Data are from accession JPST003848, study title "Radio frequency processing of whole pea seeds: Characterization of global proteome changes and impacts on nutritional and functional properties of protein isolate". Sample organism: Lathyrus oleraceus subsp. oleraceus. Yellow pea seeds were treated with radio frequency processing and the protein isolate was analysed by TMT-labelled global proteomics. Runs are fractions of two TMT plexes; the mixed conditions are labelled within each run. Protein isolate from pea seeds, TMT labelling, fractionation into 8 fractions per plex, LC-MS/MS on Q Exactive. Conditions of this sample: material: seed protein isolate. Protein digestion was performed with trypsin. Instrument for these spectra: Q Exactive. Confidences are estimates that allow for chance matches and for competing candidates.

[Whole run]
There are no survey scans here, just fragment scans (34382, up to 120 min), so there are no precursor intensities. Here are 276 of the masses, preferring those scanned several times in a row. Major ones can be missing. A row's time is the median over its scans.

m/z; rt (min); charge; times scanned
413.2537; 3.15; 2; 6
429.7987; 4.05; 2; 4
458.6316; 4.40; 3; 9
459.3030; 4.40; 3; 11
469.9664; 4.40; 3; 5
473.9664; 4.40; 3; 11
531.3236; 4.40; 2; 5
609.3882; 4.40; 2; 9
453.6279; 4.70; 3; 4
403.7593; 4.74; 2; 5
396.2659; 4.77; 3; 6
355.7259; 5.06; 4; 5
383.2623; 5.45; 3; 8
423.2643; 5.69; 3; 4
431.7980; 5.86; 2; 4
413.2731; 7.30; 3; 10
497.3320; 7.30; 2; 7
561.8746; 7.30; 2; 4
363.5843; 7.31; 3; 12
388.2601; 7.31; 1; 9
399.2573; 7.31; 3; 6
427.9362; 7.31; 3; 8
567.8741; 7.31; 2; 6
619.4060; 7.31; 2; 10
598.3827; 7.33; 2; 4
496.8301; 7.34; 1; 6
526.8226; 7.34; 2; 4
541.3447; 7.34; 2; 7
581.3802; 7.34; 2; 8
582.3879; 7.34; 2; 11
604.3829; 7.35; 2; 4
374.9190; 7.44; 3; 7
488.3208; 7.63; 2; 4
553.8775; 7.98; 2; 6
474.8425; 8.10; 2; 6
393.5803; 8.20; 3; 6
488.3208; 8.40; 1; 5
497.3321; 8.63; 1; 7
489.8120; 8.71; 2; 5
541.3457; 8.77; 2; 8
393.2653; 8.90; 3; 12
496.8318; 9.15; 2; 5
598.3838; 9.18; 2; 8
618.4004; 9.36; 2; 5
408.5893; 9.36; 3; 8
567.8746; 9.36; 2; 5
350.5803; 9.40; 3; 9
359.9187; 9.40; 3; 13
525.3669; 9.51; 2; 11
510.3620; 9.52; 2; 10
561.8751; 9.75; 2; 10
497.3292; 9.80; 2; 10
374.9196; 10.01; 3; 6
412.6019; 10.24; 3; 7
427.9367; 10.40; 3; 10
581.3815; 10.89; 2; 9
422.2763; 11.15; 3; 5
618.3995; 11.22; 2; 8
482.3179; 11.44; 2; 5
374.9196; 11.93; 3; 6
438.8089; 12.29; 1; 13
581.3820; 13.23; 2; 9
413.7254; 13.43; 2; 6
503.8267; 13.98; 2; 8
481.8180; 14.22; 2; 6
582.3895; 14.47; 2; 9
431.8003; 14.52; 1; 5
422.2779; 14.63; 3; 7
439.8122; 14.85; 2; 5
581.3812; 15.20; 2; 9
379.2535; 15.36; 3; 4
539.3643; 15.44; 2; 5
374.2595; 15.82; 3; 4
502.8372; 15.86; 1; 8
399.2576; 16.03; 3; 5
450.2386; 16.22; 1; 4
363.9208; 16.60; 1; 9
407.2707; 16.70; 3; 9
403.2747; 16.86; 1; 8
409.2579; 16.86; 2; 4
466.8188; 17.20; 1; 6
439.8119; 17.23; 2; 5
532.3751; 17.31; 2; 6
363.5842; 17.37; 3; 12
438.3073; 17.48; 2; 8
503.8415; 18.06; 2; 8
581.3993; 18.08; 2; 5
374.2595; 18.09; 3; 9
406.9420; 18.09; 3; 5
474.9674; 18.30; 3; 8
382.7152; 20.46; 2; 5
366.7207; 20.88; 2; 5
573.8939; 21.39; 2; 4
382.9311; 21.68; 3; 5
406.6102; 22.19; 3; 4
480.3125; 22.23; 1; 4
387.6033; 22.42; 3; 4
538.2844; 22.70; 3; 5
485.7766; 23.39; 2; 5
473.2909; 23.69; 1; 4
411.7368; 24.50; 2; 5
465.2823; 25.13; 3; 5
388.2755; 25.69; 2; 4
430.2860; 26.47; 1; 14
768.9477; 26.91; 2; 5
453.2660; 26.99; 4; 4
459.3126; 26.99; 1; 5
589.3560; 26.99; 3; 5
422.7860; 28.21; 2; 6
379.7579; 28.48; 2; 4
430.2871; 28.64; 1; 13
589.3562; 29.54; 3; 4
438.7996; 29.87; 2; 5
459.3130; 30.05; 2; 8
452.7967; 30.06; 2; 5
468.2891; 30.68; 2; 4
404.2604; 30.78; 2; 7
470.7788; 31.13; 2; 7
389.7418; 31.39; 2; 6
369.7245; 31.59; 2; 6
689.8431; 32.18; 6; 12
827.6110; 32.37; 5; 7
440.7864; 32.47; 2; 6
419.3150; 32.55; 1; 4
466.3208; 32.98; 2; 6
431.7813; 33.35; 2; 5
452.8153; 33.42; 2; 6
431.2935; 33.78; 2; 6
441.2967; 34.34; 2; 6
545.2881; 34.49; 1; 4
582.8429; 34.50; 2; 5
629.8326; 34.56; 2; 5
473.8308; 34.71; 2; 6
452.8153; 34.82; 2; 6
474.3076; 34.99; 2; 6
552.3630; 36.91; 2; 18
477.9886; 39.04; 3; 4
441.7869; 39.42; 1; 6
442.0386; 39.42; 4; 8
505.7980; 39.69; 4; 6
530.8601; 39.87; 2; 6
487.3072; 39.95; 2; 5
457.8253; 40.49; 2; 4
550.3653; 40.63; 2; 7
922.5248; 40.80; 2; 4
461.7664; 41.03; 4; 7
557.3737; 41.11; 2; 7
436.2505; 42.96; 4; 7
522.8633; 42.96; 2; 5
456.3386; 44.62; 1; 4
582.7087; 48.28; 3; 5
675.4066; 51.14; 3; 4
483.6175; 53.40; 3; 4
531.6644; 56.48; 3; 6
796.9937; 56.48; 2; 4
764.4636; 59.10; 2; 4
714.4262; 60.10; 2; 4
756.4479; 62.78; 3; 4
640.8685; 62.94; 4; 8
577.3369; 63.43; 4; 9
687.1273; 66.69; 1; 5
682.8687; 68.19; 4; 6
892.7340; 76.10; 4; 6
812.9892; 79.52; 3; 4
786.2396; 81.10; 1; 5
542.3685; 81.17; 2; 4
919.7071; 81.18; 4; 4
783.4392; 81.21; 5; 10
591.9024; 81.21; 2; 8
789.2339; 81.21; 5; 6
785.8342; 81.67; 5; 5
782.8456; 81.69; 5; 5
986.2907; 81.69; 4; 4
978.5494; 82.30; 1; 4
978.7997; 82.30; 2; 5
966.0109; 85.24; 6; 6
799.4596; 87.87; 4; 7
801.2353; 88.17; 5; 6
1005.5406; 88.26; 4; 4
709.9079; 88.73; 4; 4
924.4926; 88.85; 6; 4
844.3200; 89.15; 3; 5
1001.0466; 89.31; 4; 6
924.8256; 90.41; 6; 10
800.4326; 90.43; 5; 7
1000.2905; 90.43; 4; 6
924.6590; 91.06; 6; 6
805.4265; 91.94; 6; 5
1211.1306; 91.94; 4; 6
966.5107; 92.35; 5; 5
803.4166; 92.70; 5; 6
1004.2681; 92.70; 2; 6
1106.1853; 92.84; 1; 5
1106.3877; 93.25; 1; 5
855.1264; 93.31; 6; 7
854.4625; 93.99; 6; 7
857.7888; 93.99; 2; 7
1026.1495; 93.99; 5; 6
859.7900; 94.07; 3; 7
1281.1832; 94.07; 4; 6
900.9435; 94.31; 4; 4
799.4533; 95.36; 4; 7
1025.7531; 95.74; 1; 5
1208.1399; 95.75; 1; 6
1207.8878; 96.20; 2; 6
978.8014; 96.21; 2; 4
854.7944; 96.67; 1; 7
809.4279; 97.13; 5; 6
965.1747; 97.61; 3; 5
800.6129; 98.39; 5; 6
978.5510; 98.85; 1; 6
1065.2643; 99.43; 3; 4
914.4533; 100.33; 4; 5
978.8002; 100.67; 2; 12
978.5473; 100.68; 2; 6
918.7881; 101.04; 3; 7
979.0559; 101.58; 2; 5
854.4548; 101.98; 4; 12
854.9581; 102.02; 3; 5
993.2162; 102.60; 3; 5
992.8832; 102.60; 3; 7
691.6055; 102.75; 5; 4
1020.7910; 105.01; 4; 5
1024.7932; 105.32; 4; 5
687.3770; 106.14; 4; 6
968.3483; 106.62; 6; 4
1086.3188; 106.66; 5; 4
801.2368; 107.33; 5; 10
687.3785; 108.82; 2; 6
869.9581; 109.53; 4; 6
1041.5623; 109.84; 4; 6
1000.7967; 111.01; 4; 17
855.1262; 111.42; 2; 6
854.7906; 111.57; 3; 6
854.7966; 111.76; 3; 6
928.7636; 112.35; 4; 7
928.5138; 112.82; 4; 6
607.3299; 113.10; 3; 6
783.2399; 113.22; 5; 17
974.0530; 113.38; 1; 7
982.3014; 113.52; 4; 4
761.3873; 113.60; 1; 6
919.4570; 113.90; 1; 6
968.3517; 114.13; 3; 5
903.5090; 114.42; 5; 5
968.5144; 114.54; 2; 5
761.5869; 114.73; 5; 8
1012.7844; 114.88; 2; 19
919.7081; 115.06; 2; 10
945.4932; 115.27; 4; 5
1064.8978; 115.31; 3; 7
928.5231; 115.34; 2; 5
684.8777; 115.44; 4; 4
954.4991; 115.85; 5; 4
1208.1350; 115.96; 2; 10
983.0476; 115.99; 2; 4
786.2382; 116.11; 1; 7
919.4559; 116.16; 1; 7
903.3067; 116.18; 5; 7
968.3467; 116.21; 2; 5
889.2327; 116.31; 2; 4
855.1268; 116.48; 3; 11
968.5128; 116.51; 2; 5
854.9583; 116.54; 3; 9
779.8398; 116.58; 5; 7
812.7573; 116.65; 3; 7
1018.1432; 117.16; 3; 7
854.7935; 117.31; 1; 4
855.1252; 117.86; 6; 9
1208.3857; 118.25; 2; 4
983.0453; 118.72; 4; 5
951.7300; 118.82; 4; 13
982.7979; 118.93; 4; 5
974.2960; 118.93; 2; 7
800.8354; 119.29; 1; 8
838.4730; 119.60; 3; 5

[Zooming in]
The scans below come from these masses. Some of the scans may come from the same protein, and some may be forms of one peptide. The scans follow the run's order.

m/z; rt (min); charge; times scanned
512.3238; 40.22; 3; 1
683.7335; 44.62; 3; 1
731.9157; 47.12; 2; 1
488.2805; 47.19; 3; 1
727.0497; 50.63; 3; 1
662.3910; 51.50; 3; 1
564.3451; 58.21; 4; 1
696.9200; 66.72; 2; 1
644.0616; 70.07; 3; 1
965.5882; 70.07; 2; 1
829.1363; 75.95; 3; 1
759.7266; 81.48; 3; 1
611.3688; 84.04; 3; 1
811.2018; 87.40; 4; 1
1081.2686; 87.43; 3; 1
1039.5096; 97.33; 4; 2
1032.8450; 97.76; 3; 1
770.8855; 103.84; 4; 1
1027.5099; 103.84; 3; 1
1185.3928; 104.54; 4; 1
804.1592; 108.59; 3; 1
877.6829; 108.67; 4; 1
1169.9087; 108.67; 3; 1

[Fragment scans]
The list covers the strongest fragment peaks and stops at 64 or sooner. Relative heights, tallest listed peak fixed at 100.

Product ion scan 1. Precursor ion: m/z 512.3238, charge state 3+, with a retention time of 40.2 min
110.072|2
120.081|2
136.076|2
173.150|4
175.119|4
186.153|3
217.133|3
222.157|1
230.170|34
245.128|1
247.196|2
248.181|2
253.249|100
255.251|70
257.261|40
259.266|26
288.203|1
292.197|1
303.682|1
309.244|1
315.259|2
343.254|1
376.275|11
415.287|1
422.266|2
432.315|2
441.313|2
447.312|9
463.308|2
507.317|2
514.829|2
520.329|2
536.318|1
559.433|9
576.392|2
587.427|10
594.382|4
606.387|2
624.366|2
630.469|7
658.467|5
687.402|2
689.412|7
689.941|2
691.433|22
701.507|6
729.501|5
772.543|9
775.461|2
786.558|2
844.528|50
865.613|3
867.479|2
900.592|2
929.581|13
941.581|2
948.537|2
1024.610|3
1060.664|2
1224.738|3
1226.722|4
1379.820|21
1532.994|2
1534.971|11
Peak labels:
imm(F) 120.081
intact tag 230.170
y1 376.275
y2 447.312
b6-NH3^2+ 536.318
a1 559.433
b1 587.427
y3 594.382
a2 630.469
b2 658.467
y4 691.433
a3 701.507
b3 729.501
b4 844.528
b5 941.581
y7 948.537
Suggested sequence: [TMT6plex]-K[TMT6plex]AADPFAK[TMT6plex]
Chance of being right: 99%
Protein: Small ribosomal subunit protein eS1 (KIW84_046421, A0A9D5AY71)

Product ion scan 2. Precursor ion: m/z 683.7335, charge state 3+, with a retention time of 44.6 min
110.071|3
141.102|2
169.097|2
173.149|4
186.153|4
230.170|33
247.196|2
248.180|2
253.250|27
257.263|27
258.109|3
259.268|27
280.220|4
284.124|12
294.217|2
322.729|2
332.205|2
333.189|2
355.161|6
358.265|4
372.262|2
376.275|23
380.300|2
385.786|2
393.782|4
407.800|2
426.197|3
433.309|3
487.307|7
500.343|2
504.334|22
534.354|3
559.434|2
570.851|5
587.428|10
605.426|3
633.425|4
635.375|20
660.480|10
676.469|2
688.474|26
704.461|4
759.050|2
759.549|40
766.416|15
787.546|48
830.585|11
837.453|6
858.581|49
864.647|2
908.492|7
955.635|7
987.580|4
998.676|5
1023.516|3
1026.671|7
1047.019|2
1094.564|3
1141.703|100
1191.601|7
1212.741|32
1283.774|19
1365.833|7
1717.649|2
Peak labels:
int AP-CO 141.102
int AP 169.097
intact tag 230.170
int ADA 258.109
int PAD 284.124
b1^2+ 294.217
int APAD 355.161
y1-H2O 358.265
y1 376.275
int PADAA 426.197
y2-NH3 487.307
y2 504.334
a1 559.434
b1 587.428
y3 635.375
a2 660.480
b2 688.474
a3 759.549
y4 766.416
b3 787.546
a4 830.585
y5 837.453
b4 858.581
y6 908.492
b5 955.635
a6 998.676
y7 1023.516
b6 1026.671
y8 1094.564
b7 1141.703
y9 1191.601
b8 1212.741
b9 1283.774
Suggested sequence: [TMT6plex]-K[TMT6plex]TVAPADAAMMQK[TMT6plex]
Chance of being right: 99%
Protein: SMP domain-containing protein (KIW84_063984, A0A9D5A5J4)

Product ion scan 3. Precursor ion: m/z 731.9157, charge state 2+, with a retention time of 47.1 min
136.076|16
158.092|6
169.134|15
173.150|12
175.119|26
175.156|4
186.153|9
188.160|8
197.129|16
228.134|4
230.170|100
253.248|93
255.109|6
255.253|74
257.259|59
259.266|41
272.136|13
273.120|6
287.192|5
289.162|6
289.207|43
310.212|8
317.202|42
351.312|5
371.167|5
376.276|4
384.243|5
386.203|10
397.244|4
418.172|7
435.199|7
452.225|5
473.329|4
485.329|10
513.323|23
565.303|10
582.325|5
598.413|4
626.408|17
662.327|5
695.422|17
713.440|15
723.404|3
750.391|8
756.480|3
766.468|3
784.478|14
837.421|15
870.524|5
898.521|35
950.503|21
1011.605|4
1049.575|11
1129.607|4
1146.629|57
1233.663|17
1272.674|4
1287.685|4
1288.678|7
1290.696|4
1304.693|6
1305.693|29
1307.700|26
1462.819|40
Peak labels:
imm(Y) 136.076
y1-NH3 158.092
y1 175.119
intact tag 230.170
int SAN-H2O 255.109
y2-NH3 272.136
int SAN 273.120
y2 289.162
a1 289.207
int PVL 310.212
b1 317.202
int LSAN 386.203
int PVLS 397.244
y3-NH3 435.199
y3 452.225
a3 485.329
b3 513.323
int PVLSAN 582.325
a4 598.413
b4 626.408
y5-NH3 662.327
b5-H2O 695.422
b5 713.440
parent-NH3^2+ 723.404
y6 750.391
a6 756.480
b6-H2O 766.468
b6 784.478
y7 837.421
a7 870.524
b7 898.521
y8 950.503
b8 1011.605
y9 1049.575
y10-NH3 1129.607
y10 1146.629
parent 1462.819
Suggested sequence: [TMT6plex]-SPVLSANIYNR
Chance of being right: 99%
Protein: Alginate lyase 2 domain-containing protein (KIW84_052050, A0A9D4WR29)

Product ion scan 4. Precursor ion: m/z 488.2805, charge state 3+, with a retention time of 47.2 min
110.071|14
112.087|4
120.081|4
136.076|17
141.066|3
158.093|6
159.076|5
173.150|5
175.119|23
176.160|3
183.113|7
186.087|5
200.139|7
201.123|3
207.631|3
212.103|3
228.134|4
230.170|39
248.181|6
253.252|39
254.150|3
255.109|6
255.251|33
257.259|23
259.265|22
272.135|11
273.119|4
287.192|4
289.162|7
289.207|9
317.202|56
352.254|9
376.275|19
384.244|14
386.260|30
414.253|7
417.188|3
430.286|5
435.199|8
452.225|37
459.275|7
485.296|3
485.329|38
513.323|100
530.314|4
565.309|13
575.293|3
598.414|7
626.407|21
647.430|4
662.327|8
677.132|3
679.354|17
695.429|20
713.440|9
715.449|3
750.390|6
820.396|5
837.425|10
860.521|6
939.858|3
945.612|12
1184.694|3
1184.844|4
The same neutral mass as scan 3, in a different charge state and at about the same time. Shared peaks include that scan's b3, b4, b5, y1, y2, y3, y6 and y7.
Peak labels:
imm(R-NH3) 112.087
imm(Y) 136.076
int SA-H2O 141.066
y1-NH3 158.093
int SA 159.076
y1 175.119
int LS-H2O 183.113
int AN 186.087
int NI-CO 200.139
int LS 201.123
int NI 228.134
intact tag 230.170
int SAN-H2O 255.109
y2-NH3 272.135
int SAN 273.119
y2 289.162
a1 289.207
b1 317.202
a2 386.260
b2 414.253
y3-NH3 435.199
y3 452.225
a3 485.329
b3 513.323
y4 565.309
a4 598.414
b4 626.407
y5-NH3 662.327
y5 679.354
b5-H2O 695.429
b5 713.440
y6 750.390
y7-NH3 820.396
y7 837.425
Suggested sequence: [TMT6plex]-SPVLSANIYNR
Chance of being right: 99%
Protein: Alginate lyase 2 domain-containing protein (KIW84_052050, A0A9D4WR29)

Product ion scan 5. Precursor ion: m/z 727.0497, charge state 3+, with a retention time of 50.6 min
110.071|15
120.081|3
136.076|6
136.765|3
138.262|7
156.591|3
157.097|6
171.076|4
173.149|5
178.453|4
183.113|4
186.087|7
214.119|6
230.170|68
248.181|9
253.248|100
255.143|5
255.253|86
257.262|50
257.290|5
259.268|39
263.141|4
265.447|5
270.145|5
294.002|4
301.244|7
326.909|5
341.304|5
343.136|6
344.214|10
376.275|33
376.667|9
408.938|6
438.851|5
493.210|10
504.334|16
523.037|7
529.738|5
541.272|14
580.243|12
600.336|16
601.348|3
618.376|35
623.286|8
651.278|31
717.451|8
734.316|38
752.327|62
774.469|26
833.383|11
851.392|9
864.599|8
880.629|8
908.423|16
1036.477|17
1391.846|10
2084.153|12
Peak labels:
intact tag 230.170
b1 344.214
y1 376.275
b2 493.210
y2 504.334
b3 580.243
y3-NH3 601.348
y3 618.376
a4 623.286
b4 651.278
y4 717.451
b5-H2O 734.316
b5 752.327
y5 774.469
b6-H2O 833.383
b6 851.392
b7 908.423
b8 1036.477
Suggested sequence: [+229.1629]-NC[+45.9877]SATVGQVGNVGVNQK[+229.1629]
Chance of being right: 90%
Protein: Large ribosomal subunit protein uL2c (rpl2, P31163)

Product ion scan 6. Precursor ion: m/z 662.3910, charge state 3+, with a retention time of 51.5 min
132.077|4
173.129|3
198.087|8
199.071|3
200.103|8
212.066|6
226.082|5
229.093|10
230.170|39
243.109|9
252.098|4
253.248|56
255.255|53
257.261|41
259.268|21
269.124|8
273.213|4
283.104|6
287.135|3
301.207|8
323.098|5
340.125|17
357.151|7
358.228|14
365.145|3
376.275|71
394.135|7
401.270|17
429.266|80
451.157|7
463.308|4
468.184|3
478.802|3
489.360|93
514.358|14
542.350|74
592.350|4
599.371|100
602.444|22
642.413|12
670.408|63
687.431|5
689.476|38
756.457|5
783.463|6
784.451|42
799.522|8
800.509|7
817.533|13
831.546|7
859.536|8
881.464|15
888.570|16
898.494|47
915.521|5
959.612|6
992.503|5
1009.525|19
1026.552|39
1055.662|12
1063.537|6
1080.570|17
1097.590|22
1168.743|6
Peak labels:
int QA 200.103
int NN 229.093
intact tag 230.170
int NQ 243.109
int AQS-H2O 269.124
a1 273.213
int AQS 287.135
b1 301.207
int NNQ 357.151
b2 358.228
y1 376.275
a3 401.270
b3 429.266
y2 489.360
a4 514.358
b4 542.350
y9-H2O^2+ 592.350
b5 599.371
y3 602.444
a6 642.413
b6 670.408
y4 689.476
a7 756.457
b7 784.451
y5-H2O 799.522
y5-NH3 800.509
y5 817.533
b8-NH3 881.464
y6 888.570
b8 898.494
y7 959.612
b9-NH3 1009.525
b9 1026.552
b10-NH3 1080.570
b10 1097.590
Suggested sequence: [TMT6plex]-AGAIGANNQAAQSILK[TMT6plex]
Chance of being right: 99%
Protein: Proteasome subunit alpha type (KIW84_024936, A0A9D4YI37)

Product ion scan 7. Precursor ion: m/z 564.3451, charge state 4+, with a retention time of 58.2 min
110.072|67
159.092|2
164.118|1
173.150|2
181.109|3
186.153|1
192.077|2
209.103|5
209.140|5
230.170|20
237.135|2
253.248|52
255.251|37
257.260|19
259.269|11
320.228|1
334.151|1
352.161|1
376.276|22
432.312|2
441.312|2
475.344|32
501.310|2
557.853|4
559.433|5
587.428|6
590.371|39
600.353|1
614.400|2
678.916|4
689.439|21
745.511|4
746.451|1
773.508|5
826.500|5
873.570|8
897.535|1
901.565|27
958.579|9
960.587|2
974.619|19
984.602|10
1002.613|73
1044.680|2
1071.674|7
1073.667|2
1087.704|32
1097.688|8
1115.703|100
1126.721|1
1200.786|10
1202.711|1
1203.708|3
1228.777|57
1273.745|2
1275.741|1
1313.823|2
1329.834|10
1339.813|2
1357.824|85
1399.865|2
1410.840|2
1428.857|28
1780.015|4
Peak labels:
imm(H) 110.072
imm(W) 159.092
int AH-CO 181.109
int AH 209.103
int HV-CO 209.140
intact tag 230.170
int HV 237.135
int HVD 352.161
y1 376.276
y2 475.344
a1 559.433
b1 587.428
y3 590.371
y4 689.439
a2 745.511
b2 773.508
y5 826.500
a3 873.570
y6 897.535
b3 901.565
a4 974.619
b4-H2O 984.602
b4 1002.613
a5 1087.704
b5-H2O 1097.688
b5 1115.703
a6 1200.786
b6 1228.777
a7 1329.834
b7-H2O 1339.813
b7 1357.824
b8-H2O 1410.840
b8 1428.857
b11 1780.015
Suggested sequence: [TMT6plex]-K[TMT6plex]WQTLIEAHVDVK[TMT6plex]
Chance of being right: 99%
Protein: Small ribosomal subunit protein eS1 (KIW84_046421, A0A9D5AY71)

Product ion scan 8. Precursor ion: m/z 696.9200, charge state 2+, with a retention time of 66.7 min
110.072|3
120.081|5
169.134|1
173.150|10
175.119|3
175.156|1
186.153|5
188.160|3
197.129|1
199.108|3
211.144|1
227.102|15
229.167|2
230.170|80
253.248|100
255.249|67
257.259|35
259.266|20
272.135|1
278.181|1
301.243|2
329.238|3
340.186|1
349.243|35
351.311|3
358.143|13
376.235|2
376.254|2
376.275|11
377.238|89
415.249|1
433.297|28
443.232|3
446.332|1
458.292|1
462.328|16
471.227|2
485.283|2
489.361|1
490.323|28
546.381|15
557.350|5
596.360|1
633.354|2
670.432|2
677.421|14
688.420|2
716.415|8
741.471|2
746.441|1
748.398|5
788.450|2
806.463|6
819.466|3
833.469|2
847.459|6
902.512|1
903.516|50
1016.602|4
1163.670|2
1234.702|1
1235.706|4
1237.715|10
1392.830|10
Peak labels:
imm(F) 120.081
int PE-CO 199.108
int IP 211.144
int PE 227.102
intact tag 230.170
int IPE 340.186
a1 349.243
int PEM 358.143
y1 376.275
b1 377.238
y2 433.297
a2 462.328
int IPEM 471.227
b2 490.323
y3 546.381
y4 677.421
a4 688.420
b4 716.415
y5-H2O 788.450
y5 806.463
a5 819.466
b5 847.459
y6 903.516
y7 1016.602
parent 1392.830
Suggested sequence: [TMT6plex]-FIPEMIGK[TMT6plex]
Chance of being right: 99%
Protein: Small ribosomal subunit protein eS1 (KIW84_046421, A0A9D5AY71)

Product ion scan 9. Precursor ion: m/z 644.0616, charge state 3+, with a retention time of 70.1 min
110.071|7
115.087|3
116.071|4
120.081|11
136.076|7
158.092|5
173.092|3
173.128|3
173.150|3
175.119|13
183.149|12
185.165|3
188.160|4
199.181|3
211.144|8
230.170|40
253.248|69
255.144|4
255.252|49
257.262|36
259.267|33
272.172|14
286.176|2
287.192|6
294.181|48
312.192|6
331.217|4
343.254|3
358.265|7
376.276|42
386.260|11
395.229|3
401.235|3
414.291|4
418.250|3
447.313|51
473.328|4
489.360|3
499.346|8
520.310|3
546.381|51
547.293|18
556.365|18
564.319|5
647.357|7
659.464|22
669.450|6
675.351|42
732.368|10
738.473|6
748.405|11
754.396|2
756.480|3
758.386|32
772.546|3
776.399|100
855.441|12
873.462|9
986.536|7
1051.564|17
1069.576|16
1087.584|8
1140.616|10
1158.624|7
Peak labels:
int TA 173.092
int PL-CO 183.149
int PL 211.144
intact tag 230.170
int LTA 286.176
int TPL-H2O 294.181
int TPL 312.192
b1 331.217
y1-H2O 358.265
y1 376.276
b2 418.250
y2 447.313
y3 546.381
b3 547.293
a4 647.357
y4 659.464
b4 675.351
a5 748.405
b5-H2O 758.386
y5 772.546
b5 776.399
b6-H2O 855.441
b7 986.536
b8-H2O 1069.576
b8 1087.584
b9-H2O 1140.616
b9 1158.624
Suggested sequence: [TMT6plex]-TSEQTPLTALIVAK[TMT6plex]
Chance of being right: 99%
Protein: aldehyde dehydrogenase (NAD(+)) (KIW84_041810, A0A9D4XAY2)

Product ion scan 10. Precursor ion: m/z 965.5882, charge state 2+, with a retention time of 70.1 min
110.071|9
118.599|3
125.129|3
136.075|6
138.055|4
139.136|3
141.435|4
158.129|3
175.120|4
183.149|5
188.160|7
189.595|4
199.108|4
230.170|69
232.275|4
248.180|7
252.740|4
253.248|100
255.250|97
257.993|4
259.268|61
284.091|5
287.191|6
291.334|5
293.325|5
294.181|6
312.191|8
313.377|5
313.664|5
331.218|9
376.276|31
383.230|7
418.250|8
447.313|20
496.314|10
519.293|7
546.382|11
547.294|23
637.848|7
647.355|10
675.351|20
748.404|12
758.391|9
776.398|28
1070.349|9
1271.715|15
The same neutral mass as scan 9, in a different charge state and at about the same time. Recurring here: scan 9's b1, b2, b3, b4, b5, y1, y2 and y3.
Peak labels:
intact tag 230.170
int TPL-H2O 294.181
int TPL 312.191
b1 331.218
y1 376.276
int PLTA 383.230
b2 418.250
y2 447.313
int PLTAL 496.314
a3 519.293
y3 546.382
b3 547.294
a4 647.355
b4 675.351
a5 748.404
b5-H2O 758.391
b5 776.398
b10 1271.715
Suggested sequence: [TMT6plex]-TSEQTPLTALIVAK[TMT6plex]
Chance of being right: 99%
Protein: aldehyde dehydrogenase (NAD(+)) (KIW84_041810, A0A9D4XAY2)

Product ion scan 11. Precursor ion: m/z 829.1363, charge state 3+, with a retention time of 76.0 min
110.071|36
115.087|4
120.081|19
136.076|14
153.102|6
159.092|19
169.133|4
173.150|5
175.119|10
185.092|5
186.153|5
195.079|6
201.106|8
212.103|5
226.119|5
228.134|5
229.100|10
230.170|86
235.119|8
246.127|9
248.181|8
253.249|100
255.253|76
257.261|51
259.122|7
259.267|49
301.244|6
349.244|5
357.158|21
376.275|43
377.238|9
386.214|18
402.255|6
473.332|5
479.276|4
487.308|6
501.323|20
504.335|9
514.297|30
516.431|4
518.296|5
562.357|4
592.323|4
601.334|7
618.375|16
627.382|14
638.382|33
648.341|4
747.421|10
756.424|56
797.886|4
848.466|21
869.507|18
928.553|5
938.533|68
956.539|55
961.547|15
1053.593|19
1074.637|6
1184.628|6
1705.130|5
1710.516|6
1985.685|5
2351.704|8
Peak labels:
imm(H) 110.071
imm(F) 120.081
int SP 185.092
int PM-CO 201.106
int QV 228.134
int PM 229.100
intact tag 230.170
a1 349.244
int PMQ 357.158
y1 376.275
b1 377.238
y2-NH3 487.308
y2 504.335
b2 514.297
b7-H2O^2+ 518.296
y3 618.375
b3 627.382
b9-NH3^2+ 648.341
y4 747.421
b4 756.424
y5 848.466
b5 869.507
b6-H2O 938.533
b6 956.539
y6 961.547
b7 1053.593
y7 1074.637
b8 1184.628
Suggested sequence: [TMT6plex]-FHLELSPMQVLITENQK[TMT6plex]
Chance of being right: 99%
Protein: Protein disulfide-isomerase 5-4 (KIW84_073591, A0A9D4VP33)

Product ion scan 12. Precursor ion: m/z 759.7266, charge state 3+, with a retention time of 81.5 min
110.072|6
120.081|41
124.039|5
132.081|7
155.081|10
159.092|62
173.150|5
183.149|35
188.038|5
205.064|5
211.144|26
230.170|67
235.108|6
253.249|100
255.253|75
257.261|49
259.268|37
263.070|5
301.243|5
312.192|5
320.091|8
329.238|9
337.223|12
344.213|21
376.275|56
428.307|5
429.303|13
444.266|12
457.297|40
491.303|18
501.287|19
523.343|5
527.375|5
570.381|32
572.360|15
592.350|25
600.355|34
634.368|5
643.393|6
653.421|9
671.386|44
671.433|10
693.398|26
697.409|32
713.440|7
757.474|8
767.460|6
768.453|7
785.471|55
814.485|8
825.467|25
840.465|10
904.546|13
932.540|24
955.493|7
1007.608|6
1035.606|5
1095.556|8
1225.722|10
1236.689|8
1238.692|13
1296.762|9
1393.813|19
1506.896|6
Peak labels:
imm(F) 120.081
imm(W) 159.092
intact tag 230.170
int GM[Oxidation]D 320.091
b1 344.213
y1 376.275
a2 429.303
b2 457.297
y2 491.303
b3 570.381
y3 592.350
b4-H2O 653.421
b4 671.433
y4 693.398
a5 757.474
b5-H2O 767.460
b5 785.471
y5 840.465
a6 904.546
b6 932.540
y6 955.493
y8-CH4SO 1095.556
Suggested sequence: [TMT6plex]-NLLTNFWGM[Oxidation]DFTTDK[TMT6plex]
Chance of being right: 99%
Protein: Small ribosomal subunit protein eS1 (KIW84_046421, A0A9D5AY71)

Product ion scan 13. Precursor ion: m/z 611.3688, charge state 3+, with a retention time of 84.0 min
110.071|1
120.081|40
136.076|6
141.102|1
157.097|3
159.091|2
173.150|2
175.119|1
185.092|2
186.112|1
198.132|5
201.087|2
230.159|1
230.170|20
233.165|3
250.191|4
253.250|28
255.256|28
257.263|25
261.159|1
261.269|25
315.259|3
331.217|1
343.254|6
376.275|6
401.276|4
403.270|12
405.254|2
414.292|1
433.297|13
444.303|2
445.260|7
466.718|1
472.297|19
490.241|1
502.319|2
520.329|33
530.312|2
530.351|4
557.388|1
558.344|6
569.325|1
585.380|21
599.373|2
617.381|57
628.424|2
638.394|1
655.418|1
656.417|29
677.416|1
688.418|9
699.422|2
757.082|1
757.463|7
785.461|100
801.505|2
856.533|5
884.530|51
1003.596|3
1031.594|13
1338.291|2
Peak labels:
imm(F) 120.081
int PS-CO 157.097
int PS 185.092
int AE 201.087
intact tag 230.170
int FL-CO 233.165
int FL 261.159
a1 315.259
b1 343.254
y1 376.275
y2 433.297
a2 444.303
b2 472.297
y3-H2O 502.319
y3 520.329
a3 557.388
b3 585.380
y4-H2O 599.373
y4 617.381
a4 628.424
b4 656.417
y5 688.418
a5 757.463
b5 785.461
y6 801.505
a6 856.533
b6 884.530
a7 1003.596
b7 1031.594
Suggested sequence: [TMT6plex]-LELAEVFLAPSGK[TMT6plex]
Chance of being right: 99%
Protein: Proteasome subunit alpha type (KIW84_024936, A0A9D4YI37)

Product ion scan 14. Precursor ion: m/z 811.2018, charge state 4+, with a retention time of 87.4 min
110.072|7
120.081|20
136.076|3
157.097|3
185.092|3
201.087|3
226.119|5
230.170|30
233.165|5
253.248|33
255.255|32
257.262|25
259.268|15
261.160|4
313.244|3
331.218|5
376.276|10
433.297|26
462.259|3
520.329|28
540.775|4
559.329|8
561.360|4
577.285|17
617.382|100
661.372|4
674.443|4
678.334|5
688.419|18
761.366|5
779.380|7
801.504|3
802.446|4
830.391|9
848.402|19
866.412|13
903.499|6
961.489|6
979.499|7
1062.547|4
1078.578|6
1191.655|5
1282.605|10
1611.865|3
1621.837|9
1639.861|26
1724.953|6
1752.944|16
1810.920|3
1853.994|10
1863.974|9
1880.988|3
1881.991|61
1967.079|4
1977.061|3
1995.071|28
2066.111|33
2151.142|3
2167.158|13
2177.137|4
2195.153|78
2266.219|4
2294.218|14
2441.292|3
Against scan 13, this peptide measures about 1409.69 Da heavier. Recurring here: that scan's y1, y2, y3, y4, y5 and y6. Moved by the same mass: that scan's b1 to 1752.944 (b12 here), b2 to 1881.991 (b13 here), b3 to 1995.071 (b14 here), b4 to 2066.111 (b15 here), b5 to 2195.153 (b16 here).
Peak labels:
imm(F) 120.081
int PS-CO 157.097
int PS 185.092
int AE 201.087
intact tag 230.170
int FL-CO 233.165
int FL 261.160
b1 331.218
y1 376.276
y2 433.297
b2 462.259
y3 520.329
b3 577.285
y4 617.382
int TSDK[TMT6plex] 661.372
b4 678.334
y5 688.419
b5-H2O 761.366
b5 779.380
y6 801.504
b6-H2O 848.402
b6 866.412
b7-H2O 961.489
b7 979.499
b10 1282.605
a11 1611.865
b11-H2O 1621.837
b11 1639.861
a12 1724.953
b12 1752.944
a13 1853.994
b13-H2O 1863.974
b13 1881.991
a14 1967.079
b14-H2O 1977.061
b14 1995.071
b15 2066.111
a16 2167.158
b16-H2O 2177.137
b16 2195.153
a17 2266.219
b17 2294.218
b18 2441.292
Suggested sequence: [TMT6plex]-TMDTTSLTSDK[TMT6plex]LELAEVFLAPSGK[TMT6plex]
Chance of being right: 99%
Protein: Proteasome subunit alpha type (KIW84_024936, A0A9D4YI37)

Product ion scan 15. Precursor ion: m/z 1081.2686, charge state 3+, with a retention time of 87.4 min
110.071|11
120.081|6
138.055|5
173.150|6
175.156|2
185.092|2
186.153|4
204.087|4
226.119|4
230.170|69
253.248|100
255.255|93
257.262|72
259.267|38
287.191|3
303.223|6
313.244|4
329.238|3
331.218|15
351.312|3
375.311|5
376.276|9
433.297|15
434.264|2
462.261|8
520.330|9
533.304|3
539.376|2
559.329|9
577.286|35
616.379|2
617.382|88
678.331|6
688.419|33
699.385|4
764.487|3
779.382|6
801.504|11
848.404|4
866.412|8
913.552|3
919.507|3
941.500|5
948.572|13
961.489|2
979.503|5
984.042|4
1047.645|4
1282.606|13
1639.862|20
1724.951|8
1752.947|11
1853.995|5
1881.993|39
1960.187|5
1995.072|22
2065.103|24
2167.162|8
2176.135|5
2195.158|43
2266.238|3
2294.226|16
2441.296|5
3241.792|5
The same neutral mass as scan 14, at another charge and at about the same time. The peaks in common include scan 14's b17, b18, y1, y2, y3, y4, y5 and y6.
Peak labels:
imm(F) 120.081
int PS 185.092
intact tag 230.170
a1 303.223
b1 331.218
y1 376.276
y2 433.297
a2 434.264
b2 462.261
y3 520.330
b3 577.286
y4 617.382
b4 678.331
y5 688.419
b5 779.382
y6 801.504
b6-H2O 848.404
b6 866.412
b13^2+ 941.500
y7 948.572
b7-H2O 961.489
b7 979.503
y8 1047.645
b10 1282.606
b11 1639.862
a12 1724.951
b12 1752.947
a13 1853.995
b13 1881.993
y14 1960.187
b14 1995.072
a16 2167.162
b16 2195.158
a17 2266.238
b17 2294.226
b18 2441.296
parent 3241.792
Suggested sequence: [TMT6plex]-TMDTTSLTSDK[TMT6plex]LELAEVFLAPSGK[TMT6plex]
Chance of being right: 99%
Protein: Proteasome subunit alpha type (KIW84_024936, A0A9D4YI37)

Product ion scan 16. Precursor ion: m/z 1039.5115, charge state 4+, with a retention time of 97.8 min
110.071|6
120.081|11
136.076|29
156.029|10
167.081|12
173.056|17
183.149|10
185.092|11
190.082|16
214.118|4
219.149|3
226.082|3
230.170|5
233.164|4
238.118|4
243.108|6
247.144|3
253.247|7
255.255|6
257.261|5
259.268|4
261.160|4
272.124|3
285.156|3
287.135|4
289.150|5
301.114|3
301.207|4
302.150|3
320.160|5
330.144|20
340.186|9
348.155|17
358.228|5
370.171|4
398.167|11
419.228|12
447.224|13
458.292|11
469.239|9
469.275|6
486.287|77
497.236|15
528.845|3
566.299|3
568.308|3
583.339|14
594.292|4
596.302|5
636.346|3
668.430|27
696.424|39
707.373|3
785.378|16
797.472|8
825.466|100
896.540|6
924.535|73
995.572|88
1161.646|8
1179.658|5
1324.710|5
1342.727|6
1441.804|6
Peak labels:
imm(H) 110.071
imm(F) 120.081
imm(Y) 136.076
int PS-H2O 167.081
y2-NH3 173.056
int PS 185.092
y2 190.082
int VN 214.118
int VF-CO 219.149
intact tag 230.170
int FL-CO 233.164
int NQ 243.108
int VF 247.144
int FL 261.160
y3-NH3 272.124
int GQV 285.156
int TGQ 287.135
y3 289.150
int N[+0.9840]GGA 301.114
b1 301.207
int PSY-H2O 330.144
int PIE 340.186
int PSY 348.155
b2 358.228
int PN[+0.9840]GGA 398.167
int FLAS 419.228
int PSYV 447.224
a3 458.292
b3 486.287
int SYVF 497.236
b4 583.339
int PSYVF 594.292
a5 668.430
b5 696.424
int PSYVFL 707.373
y9 785.378
a6 797.472
b6 825.466
a7 896.540
b7 924.535
b8 995.572
b10-H2O 1161.646
b10 1179.658
b11-H2O 1324.710
b11 1342.727
Suggested sequence: [+229.1629]-AGQPIEVAPSYVFLASNQC[+45.9877]SSYFTGQVLHPN[+0.9840]GGAVVNG
Chance of being right: 80%
Next best: another sequence or form, probability 20%
Protein: Glucose and ribitol dehydrogenase (KIW84_064039, A0A9D5A5M3), if the peptide is right

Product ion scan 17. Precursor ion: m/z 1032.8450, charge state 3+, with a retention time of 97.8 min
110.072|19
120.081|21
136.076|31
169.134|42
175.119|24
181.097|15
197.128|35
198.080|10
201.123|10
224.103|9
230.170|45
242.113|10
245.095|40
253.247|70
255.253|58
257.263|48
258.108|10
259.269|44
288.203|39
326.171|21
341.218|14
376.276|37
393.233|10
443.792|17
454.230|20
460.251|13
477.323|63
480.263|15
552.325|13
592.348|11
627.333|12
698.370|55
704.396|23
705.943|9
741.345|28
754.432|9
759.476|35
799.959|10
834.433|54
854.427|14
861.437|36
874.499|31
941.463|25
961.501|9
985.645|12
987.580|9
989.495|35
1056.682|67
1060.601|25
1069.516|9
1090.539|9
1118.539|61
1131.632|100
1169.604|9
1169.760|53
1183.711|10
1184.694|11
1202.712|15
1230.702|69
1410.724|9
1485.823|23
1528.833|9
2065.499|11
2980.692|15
Peak labels:
imm(F) 120.081
imm(Y) 136.076
intact tag 230.170
int PVE 326.171
int QLV 341.218
y1 376.276
b1 393.233
int PVEQ 454.230
y2 477.323
b2 480.263
y3 592.348
b3 627.333
b4 698.370
y4 741.345
y5 854.427
b5 861.437
y6 941.463
a6 961.501
b6 989.495
y7 1069.516
a7 1090.539
b7 1118.539
Suggested sequence: [+229.1629]-YSFAYQEPM[+15.9949]PVEQLVQSLC[+45.9877]DTK[+229.1629]
Chance of being right: 90%
Protein: Proteasome subunit alpha type (KIW84_024936, A0A9D4YI37)

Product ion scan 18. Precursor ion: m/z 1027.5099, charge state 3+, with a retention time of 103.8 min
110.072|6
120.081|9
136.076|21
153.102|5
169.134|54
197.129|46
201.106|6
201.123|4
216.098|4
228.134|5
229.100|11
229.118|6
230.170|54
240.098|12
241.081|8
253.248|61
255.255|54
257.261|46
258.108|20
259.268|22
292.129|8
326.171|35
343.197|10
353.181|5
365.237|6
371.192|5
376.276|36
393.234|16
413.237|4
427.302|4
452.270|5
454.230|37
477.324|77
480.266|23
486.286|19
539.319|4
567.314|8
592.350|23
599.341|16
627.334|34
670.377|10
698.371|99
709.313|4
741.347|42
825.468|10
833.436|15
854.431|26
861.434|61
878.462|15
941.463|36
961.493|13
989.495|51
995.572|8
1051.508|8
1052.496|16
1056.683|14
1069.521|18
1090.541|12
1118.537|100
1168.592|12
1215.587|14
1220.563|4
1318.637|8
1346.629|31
Relative to scan 17, this peptide measures about 16.01 Da lighter. The peaks in common include scan 17's b7, y1, y2, y3, y4, y5, y6 and y7.
Peak labels:
imm(F) 120.081
imm(Y) 136.076
int PV-CO 169.134
int PV 197.129
int PM-CO 201.106
int SL 201.123
int QS 216.098
int VQ 228.134
int PM 229.100
int VE 229.118
intact tag 230.170
int QE-H2O 240.098
int QE 258.108
int YQ 292.129
int PVE 326.171
int EQL-H2O 353.181
a1 365.237
int EQL 371.192
y1 376.276
b1 393.234
a2 452.270
int PVEQ 454.230
y2 477.324
b2 480.266
int PVEQL 567.314
y3 592.350
a3 599.341
b3 627.334
a4 670.377
b4 698.371
y4 741.347
a5 833.436
y5 854.431
b5 861.434
y6 941.463
a6 961.493
b6 989.495
y7-H2O 1051.508
y7-NH3 1052.496
y7 1069.521
a7 1090.541
b7 1118.537
y8 1168.592
b8 1215.587
a9 1318.637
b9 1346.629
Suggested sequence: [+229.1629]-YSFAYQEPMPVEQLVQSLC[+45.9877]DTK[+229.1629]
Chance of being right: 90%
Protein: Proteasome subunit alpha type (KIW84_024936, A0A9D4YI37)

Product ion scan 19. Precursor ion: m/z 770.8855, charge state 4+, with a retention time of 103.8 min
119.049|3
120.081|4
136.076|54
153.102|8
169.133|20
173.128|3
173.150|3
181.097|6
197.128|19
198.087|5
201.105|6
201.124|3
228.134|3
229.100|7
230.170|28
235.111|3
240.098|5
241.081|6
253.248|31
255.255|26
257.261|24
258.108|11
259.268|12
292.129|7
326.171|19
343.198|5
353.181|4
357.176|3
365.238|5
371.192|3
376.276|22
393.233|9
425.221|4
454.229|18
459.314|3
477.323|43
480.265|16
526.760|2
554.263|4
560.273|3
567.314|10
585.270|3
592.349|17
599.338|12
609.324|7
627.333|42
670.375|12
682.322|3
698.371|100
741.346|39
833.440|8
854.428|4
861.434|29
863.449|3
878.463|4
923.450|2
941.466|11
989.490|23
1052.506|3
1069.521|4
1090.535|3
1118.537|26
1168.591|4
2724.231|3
Same neutral mass as scan 18, in a different charge state and at about the same time. Recurring here: that scan's y1, y2, y3, y4, y5, y6, y7 and y8.
Peak labels:
imm(F) 120.081
imm(Y) 136.076
int PV-CO 169.133
int SL-CO 173.128
int PV 197.128
int PM-CO 201.105
int SL 201.124
int VQ 228.134
int PM 229.100
intact tag 230.170
int QE-H2O 240.098
int QE 258.108
int YQ 292.129
int PVE 326.171
int EQL-H2O 353.181
int VEQ 357.176
a1 365.238
int EQL 371.192
y1 376.276
b1 393.233
int PMPV 425.221
int PVEQ 454.229
y2-H2O 459.314
y2 477.323
b2 480.265
int PMPVE 554.263
int PVEQL 567.314
y3 592.349
a3 599.338
b3-H2O 609.324
b3 627.333
a4 670.375
int PMPVEQ 682.322
b4 698.371
y4 741.346
a5 833.440
y5 854.428
b5 861.434
y6-H2O 923.450
y6 941.466
b6 989.490
y7 1069.521
a7 1090.535
b7 1118.537
y8 1168.591
Suggested sequence: [+229.1629]-YSFAYQEPMPVEQLVQSLC[+45.9877]DTK[+229.1629]
Chance of being right: 90%
Protein: Proteasome subunit alpha type (KIW84_024936, A0A9D4YI37)

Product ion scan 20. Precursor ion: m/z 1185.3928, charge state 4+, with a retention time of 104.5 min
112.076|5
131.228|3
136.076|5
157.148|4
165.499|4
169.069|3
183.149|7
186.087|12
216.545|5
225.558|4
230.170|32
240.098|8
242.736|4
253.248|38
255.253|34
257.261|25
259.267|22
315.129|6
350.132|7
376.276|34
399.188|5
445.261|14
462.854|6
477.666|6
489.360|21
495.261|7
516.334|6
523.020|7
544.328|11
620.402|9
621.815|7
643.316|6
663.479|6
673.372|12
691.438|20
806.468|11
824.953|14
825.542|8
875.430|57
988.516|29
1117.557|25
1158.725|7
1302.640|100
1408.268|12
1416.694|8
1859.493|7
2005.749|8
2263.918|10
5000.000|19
Peak labels:
int QG 186.087
intact tag 230.170
int EQG 315.129
y1 376.276
b2 445.261
y2 489.360
a3 516.334
b3 544.328
y3 620.402
b4 673.372
y4 691.438
y5 806.468
b6 875.430
b7 988.516
b8 1117.557
b10 1302.640
y23^2+ 1408.268
Suggested sequence: [TMT6plex]-SQVESDLEQGIAGAVPIPSDDAGK[TMT6plex]NEVISAIVANVDAMIK[TMT6plex]
Chance of being right: 90%
Protein: Class II aldolase/adducin N-terminal domain-containing protein (KIW84_056792, A0A9D4X1G3)

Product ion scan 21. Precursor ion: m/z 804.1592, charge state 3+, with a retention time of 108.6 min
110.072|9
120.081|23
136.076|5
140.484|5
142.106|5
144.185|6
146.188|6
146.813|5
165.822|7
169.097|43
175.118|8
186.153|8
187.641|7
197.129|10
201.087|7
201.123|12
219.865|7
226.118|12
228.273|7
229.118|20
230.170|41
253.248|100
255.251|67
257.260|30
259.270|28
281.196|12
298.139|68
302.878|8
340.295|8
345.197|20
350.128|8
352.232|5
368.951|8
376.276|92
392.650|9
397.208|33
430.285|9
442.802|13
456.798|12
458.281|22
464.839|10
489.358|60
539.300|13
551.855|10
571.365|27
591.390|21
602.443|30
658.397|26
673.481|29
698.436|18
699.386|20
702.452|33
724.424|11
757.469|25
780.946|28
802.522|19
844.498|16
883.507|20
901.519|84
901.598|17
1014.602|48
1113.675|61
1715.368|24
Peak labels:
int PA 169.097
int VP 197.129
int AE 201.087
int IS 201.123
int EV 229.118
intact tag 230.170
int PAE 298.139
b1 345.197
y1 376.276
int VPAE 397.208
a2 430.285
b2 458.281
y2 489.358
b3 571.365
y3 602.443
b4 658.397
y4 673.481
b5 757.469
y5 802.522
b6 844.498
b7-H2O 883.507
b7 901.519
y6 901.598
b8 1014.602
b9 1113.675
Suggested sequence: [TMT6plex]-DLISVSGIVPAEVVEALLK[TMT6plex]
Chance of being right: 99%
Protein: Subunit of heteropentameric Replication factor C (RF-C) (KIW84_052596, A0A9D4WQI8)

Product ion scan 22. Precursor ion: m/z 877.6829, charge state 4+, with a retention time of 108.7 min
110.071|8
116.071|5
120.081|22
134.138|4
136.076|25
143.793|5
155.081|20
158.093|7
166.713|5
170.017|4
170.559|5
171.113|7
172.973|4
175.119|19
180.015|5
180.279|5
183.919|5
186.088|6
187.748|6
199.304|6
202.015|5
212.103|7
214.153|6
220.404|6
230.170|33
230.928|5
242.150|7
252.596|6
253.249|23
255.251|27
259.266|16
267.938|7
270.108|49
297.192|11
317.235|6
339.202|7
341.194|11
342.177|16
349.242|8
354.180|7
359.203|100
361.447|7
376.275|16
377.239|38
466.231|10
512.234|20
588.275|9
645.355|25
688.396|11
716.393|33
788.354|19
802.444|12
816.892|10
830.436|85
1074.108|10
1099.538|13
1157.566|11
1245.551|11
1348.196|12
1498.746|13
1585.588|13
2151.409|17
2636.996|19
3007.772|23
Peak labels:
imm(F) 120.081
imm(Y) 136.076
int PG 155.081
y1-NH3 158.093
int GL 171.113
y1 175.119
int NA 186.088
int NP 212.103
int IQ-CO 214.153
intact tag 230.170
int IQ 242.150
int PGD 270.108
y3-H2O 341.194
y3-NH3 342.177
a1 349.242
y3 359.203
b1 377.239
int PGLED 512.234
y5 588.275
b4 645.355
a5 688.396
b5 716.393
y7 788.354
a6 802.444
b6 830.436
b9 1099.538
y10 1157.566
y13 1498.746
Suggested sequence: [TMT6plex]-FPGNANPGDYFFGPGLEDLIQQLAENDPSR
Chance of being right: 90%
Protein: RING-type E3 ubiquitin transferase (KIW84_013389, A0A9D5GY20)

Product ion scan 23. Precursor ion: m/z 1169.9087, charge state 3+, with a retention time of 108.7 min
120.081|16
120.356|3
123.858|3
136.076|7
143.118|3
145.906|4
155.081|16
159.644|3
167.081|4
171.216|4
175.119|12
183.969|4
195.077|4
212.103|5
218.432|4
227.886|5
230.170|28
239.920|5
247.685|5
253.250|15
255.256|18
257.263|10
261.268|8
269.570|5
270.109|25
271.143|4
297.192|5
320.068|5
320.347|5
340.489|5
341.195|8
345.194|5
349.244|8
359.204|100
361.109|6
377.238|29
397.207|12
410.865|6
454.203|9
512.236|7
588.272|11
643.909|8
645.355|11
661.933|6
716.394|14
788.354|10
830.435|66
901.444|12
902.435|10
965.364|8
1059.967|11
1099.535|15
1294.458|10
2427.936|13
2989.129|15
Same neutral mass as scan 22, in a different charge state and at about the same time. The peaks in common include that scan's b4, b5, b6, b9, y1, y3, y5 and y7.
Peak labels:
imm(F) 120.081
imm(Y) 136.076
int PG 155.081
y1 175.119
int NP 212.103
intact tag 230.170
int PGD 270.109
y3-H2O 341.195
a1 349.244
y3 359.204
b1 377.238
int PGLE 397.207
int PGNAN 454.203
int PGLED 512.236
y5 588.272
b4 645.355
b5 716.394
y7 788.354
b6 830.435
y8 901.444
b9 1099.535
Suggested sequence: [TMT6plex]-FPGNANPGDYFFGPGLEDLIQQLAENDPSR
Chance of being right: 90%
Protein: RING-type E3 ubiquitin transferase (KIW84_013389, A0A9D5GY20)

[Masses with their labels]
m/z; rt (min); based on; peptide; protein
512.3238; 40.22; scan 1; [TMT6plex]-K[TMT6plex]AADPFAK[TMT6plex]; Small ribosomal subunit protein eS1 (A0A9D5AY71)
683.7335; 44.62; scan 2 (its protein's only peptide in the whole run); [TMT6plex]-K[TMT6plex]TVAPADAAMMQK[TMT6plex]; SMP domain-containing protein (A0A9D5A5J4) (rests on one peptide)
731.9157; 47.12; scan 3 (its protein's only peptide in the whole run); [TMT6plex]-SPVLSANIYNR; Alginate lyase 2 domain-containing protein (A0A9D4WR29) (rests on one peptide)
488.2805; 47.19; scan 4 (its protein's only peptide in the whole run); [TMT6plex]-SPVLSANIYNR; Alginate lyase 2 domain-containing protein (A0A9D4WR29) (rests on one peptide)
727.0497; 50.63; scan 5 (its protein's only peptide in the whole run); [+229.1629]-NC[+45.9877]SATVGQVGNVGVNQK[+229.1629]; rpl2 (rests on one peptide)
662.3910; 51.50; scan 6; [TMT6plex]-AGAIGANNQAAQSILK[TMT6plex]; Proteasome subunit alpha type (A0A9D4YI37)
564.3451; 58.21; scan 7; [TMT6plex]-K[TMT6plex]WQTLIEAHVDVK[TMT6plex]; Small ribosomal subunit protein eS1 (A0A9D5AY71)
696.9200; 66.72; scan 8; [TMT6plex]-FIPEMIGK[TMT6plex]; Small ribosomal subunit protein eS1 (A0A9D5AY71)
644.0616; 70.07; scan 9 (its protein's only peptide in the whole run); [TMT6plex]-TSEQTPLTALIVAK[TMT6plex]; aldehyde dehydrogenase (NAD(+)) (A0A9D4XAY2) (rests on one peptide)
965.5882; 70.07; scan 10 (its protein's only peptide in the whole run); [TMT6plex]-TSEQTPLTALIVAK[TMT6plex]; aldehyde dehydrogenase (NAD(+)) (A0A9D4XAY2) (rests on one peptide)
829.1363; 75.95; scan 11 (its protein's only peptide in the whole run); [TMT6plex]-FHLELSPMQVLITENQK[TMT6plex]; Protein disulfide-isomerase 5-4 (A0A9D4VP33) (rests on one peptide)
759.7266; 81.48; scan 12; [TMT6plex]-NLLTNFWGM[Oxidation]DFTTDK[TMT6plex]; Small ribosomal subunit protein eS1 (A0A9D5AY71)
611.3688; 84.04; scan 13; [TMT6plex]-LELAEVFLAPSGK[TMT6plex]; Proteasome subunit alpha type (A0A9D4YI37)
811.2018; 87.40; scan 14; [TMT6plex]-TMDTTSLTSDK[TMT6plex]LELAEVFLAPSGK[TMT6plex]; Proteasome subunit alpha type (A0A9D4YI37)
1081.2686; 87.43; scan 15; [TMT6plex]-TMDTTSLTSDK[TMT6plex]LELAEVFLAPSGK[TMT6plex]; Proteasome subunit alpha type (A0A9D4YI37)
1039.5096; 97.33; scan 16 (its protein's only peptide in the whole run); [+229.1629]-AGQPIEVAPSYVFLASNQC[+45.9877]SSYFTGQVLHPN[+0.9840]GGAVVNG (uncertain); Glucose and ribitol dehydrogenase (A0A9D5A5M3), if the peptide is right (rests on one peptide)
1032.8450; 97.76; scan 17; [+229.1629]-YSFAYQEPM[+15.9949]PVEQLVQSLC[+45.9877]DTK[+229.1629]; Proteasome subunit alpha type (A0A9D4YI37)
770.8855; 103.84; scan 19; [+229.1629]-YSFAYQEPMPVEQLVQSLC[+45.9877]DTK[+229.1629]; Proteasome subunit alpha type (A0A9D4YI37)
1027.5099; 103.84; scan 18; [+229.1629]-YSFAYQEPMPVEQLVQSLC[+45.9877]DTK[+229.1629]; Proteasome subunit alpha type (A0A9D4YI37)
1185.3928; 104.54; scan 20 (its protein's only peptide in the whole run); [TMT6plex]-SQVESDLEQGIAGAVPIPSDDAGK[TMT6plex]NEVISAIVANVDAMIK[TMT6plex]; Class II aldolase/adducin N-terminal domain-containing protein (A0A9D4X1G3) (rests on one peptide)
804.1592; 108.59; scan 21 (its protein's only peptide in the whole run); [TMT6plex]-DLISVSGIVPAEVVEALLK[TMT6plex]; Subunit of heteropentameric Replication factor C (RF-C) (A0A9D4WQI8) (rests on one peptide)
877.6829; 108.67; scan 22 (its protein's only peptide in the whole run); [TMT6plex]-FPGNANPGDYFFGPGLEDLIQQLAENDPSR; RING-type E3 ubiquitin transferase (A0A9D5GY20) (rests on one peptide)
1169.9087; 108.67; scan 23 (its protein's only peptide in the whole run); [TMT6plex]-FPGNANPGDYFFGPGLEDLIQQLAENDPSR; RING-type E3 ubiquitin transferase (A0A9D5GY20) (rests on one peptide)

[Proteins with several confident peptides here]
- Scans 1, 7, 8 and 12: 4 peptides of Small ribosomal subunit protein eS1 (KIW84_046421, A0A9D5AY71). These scans cover residues 56-63, 132-146, 153-165 and 225-232 of its 298 residues.
- Scans 6, 13, 14, 15, 17, 18 and 19: 4 peptides of Proteasome subunit alpha type (KIW84_024936, A0A9D4YI37). These scans cover residues 97-118, 161-176 and 199-222 of its 250 residues.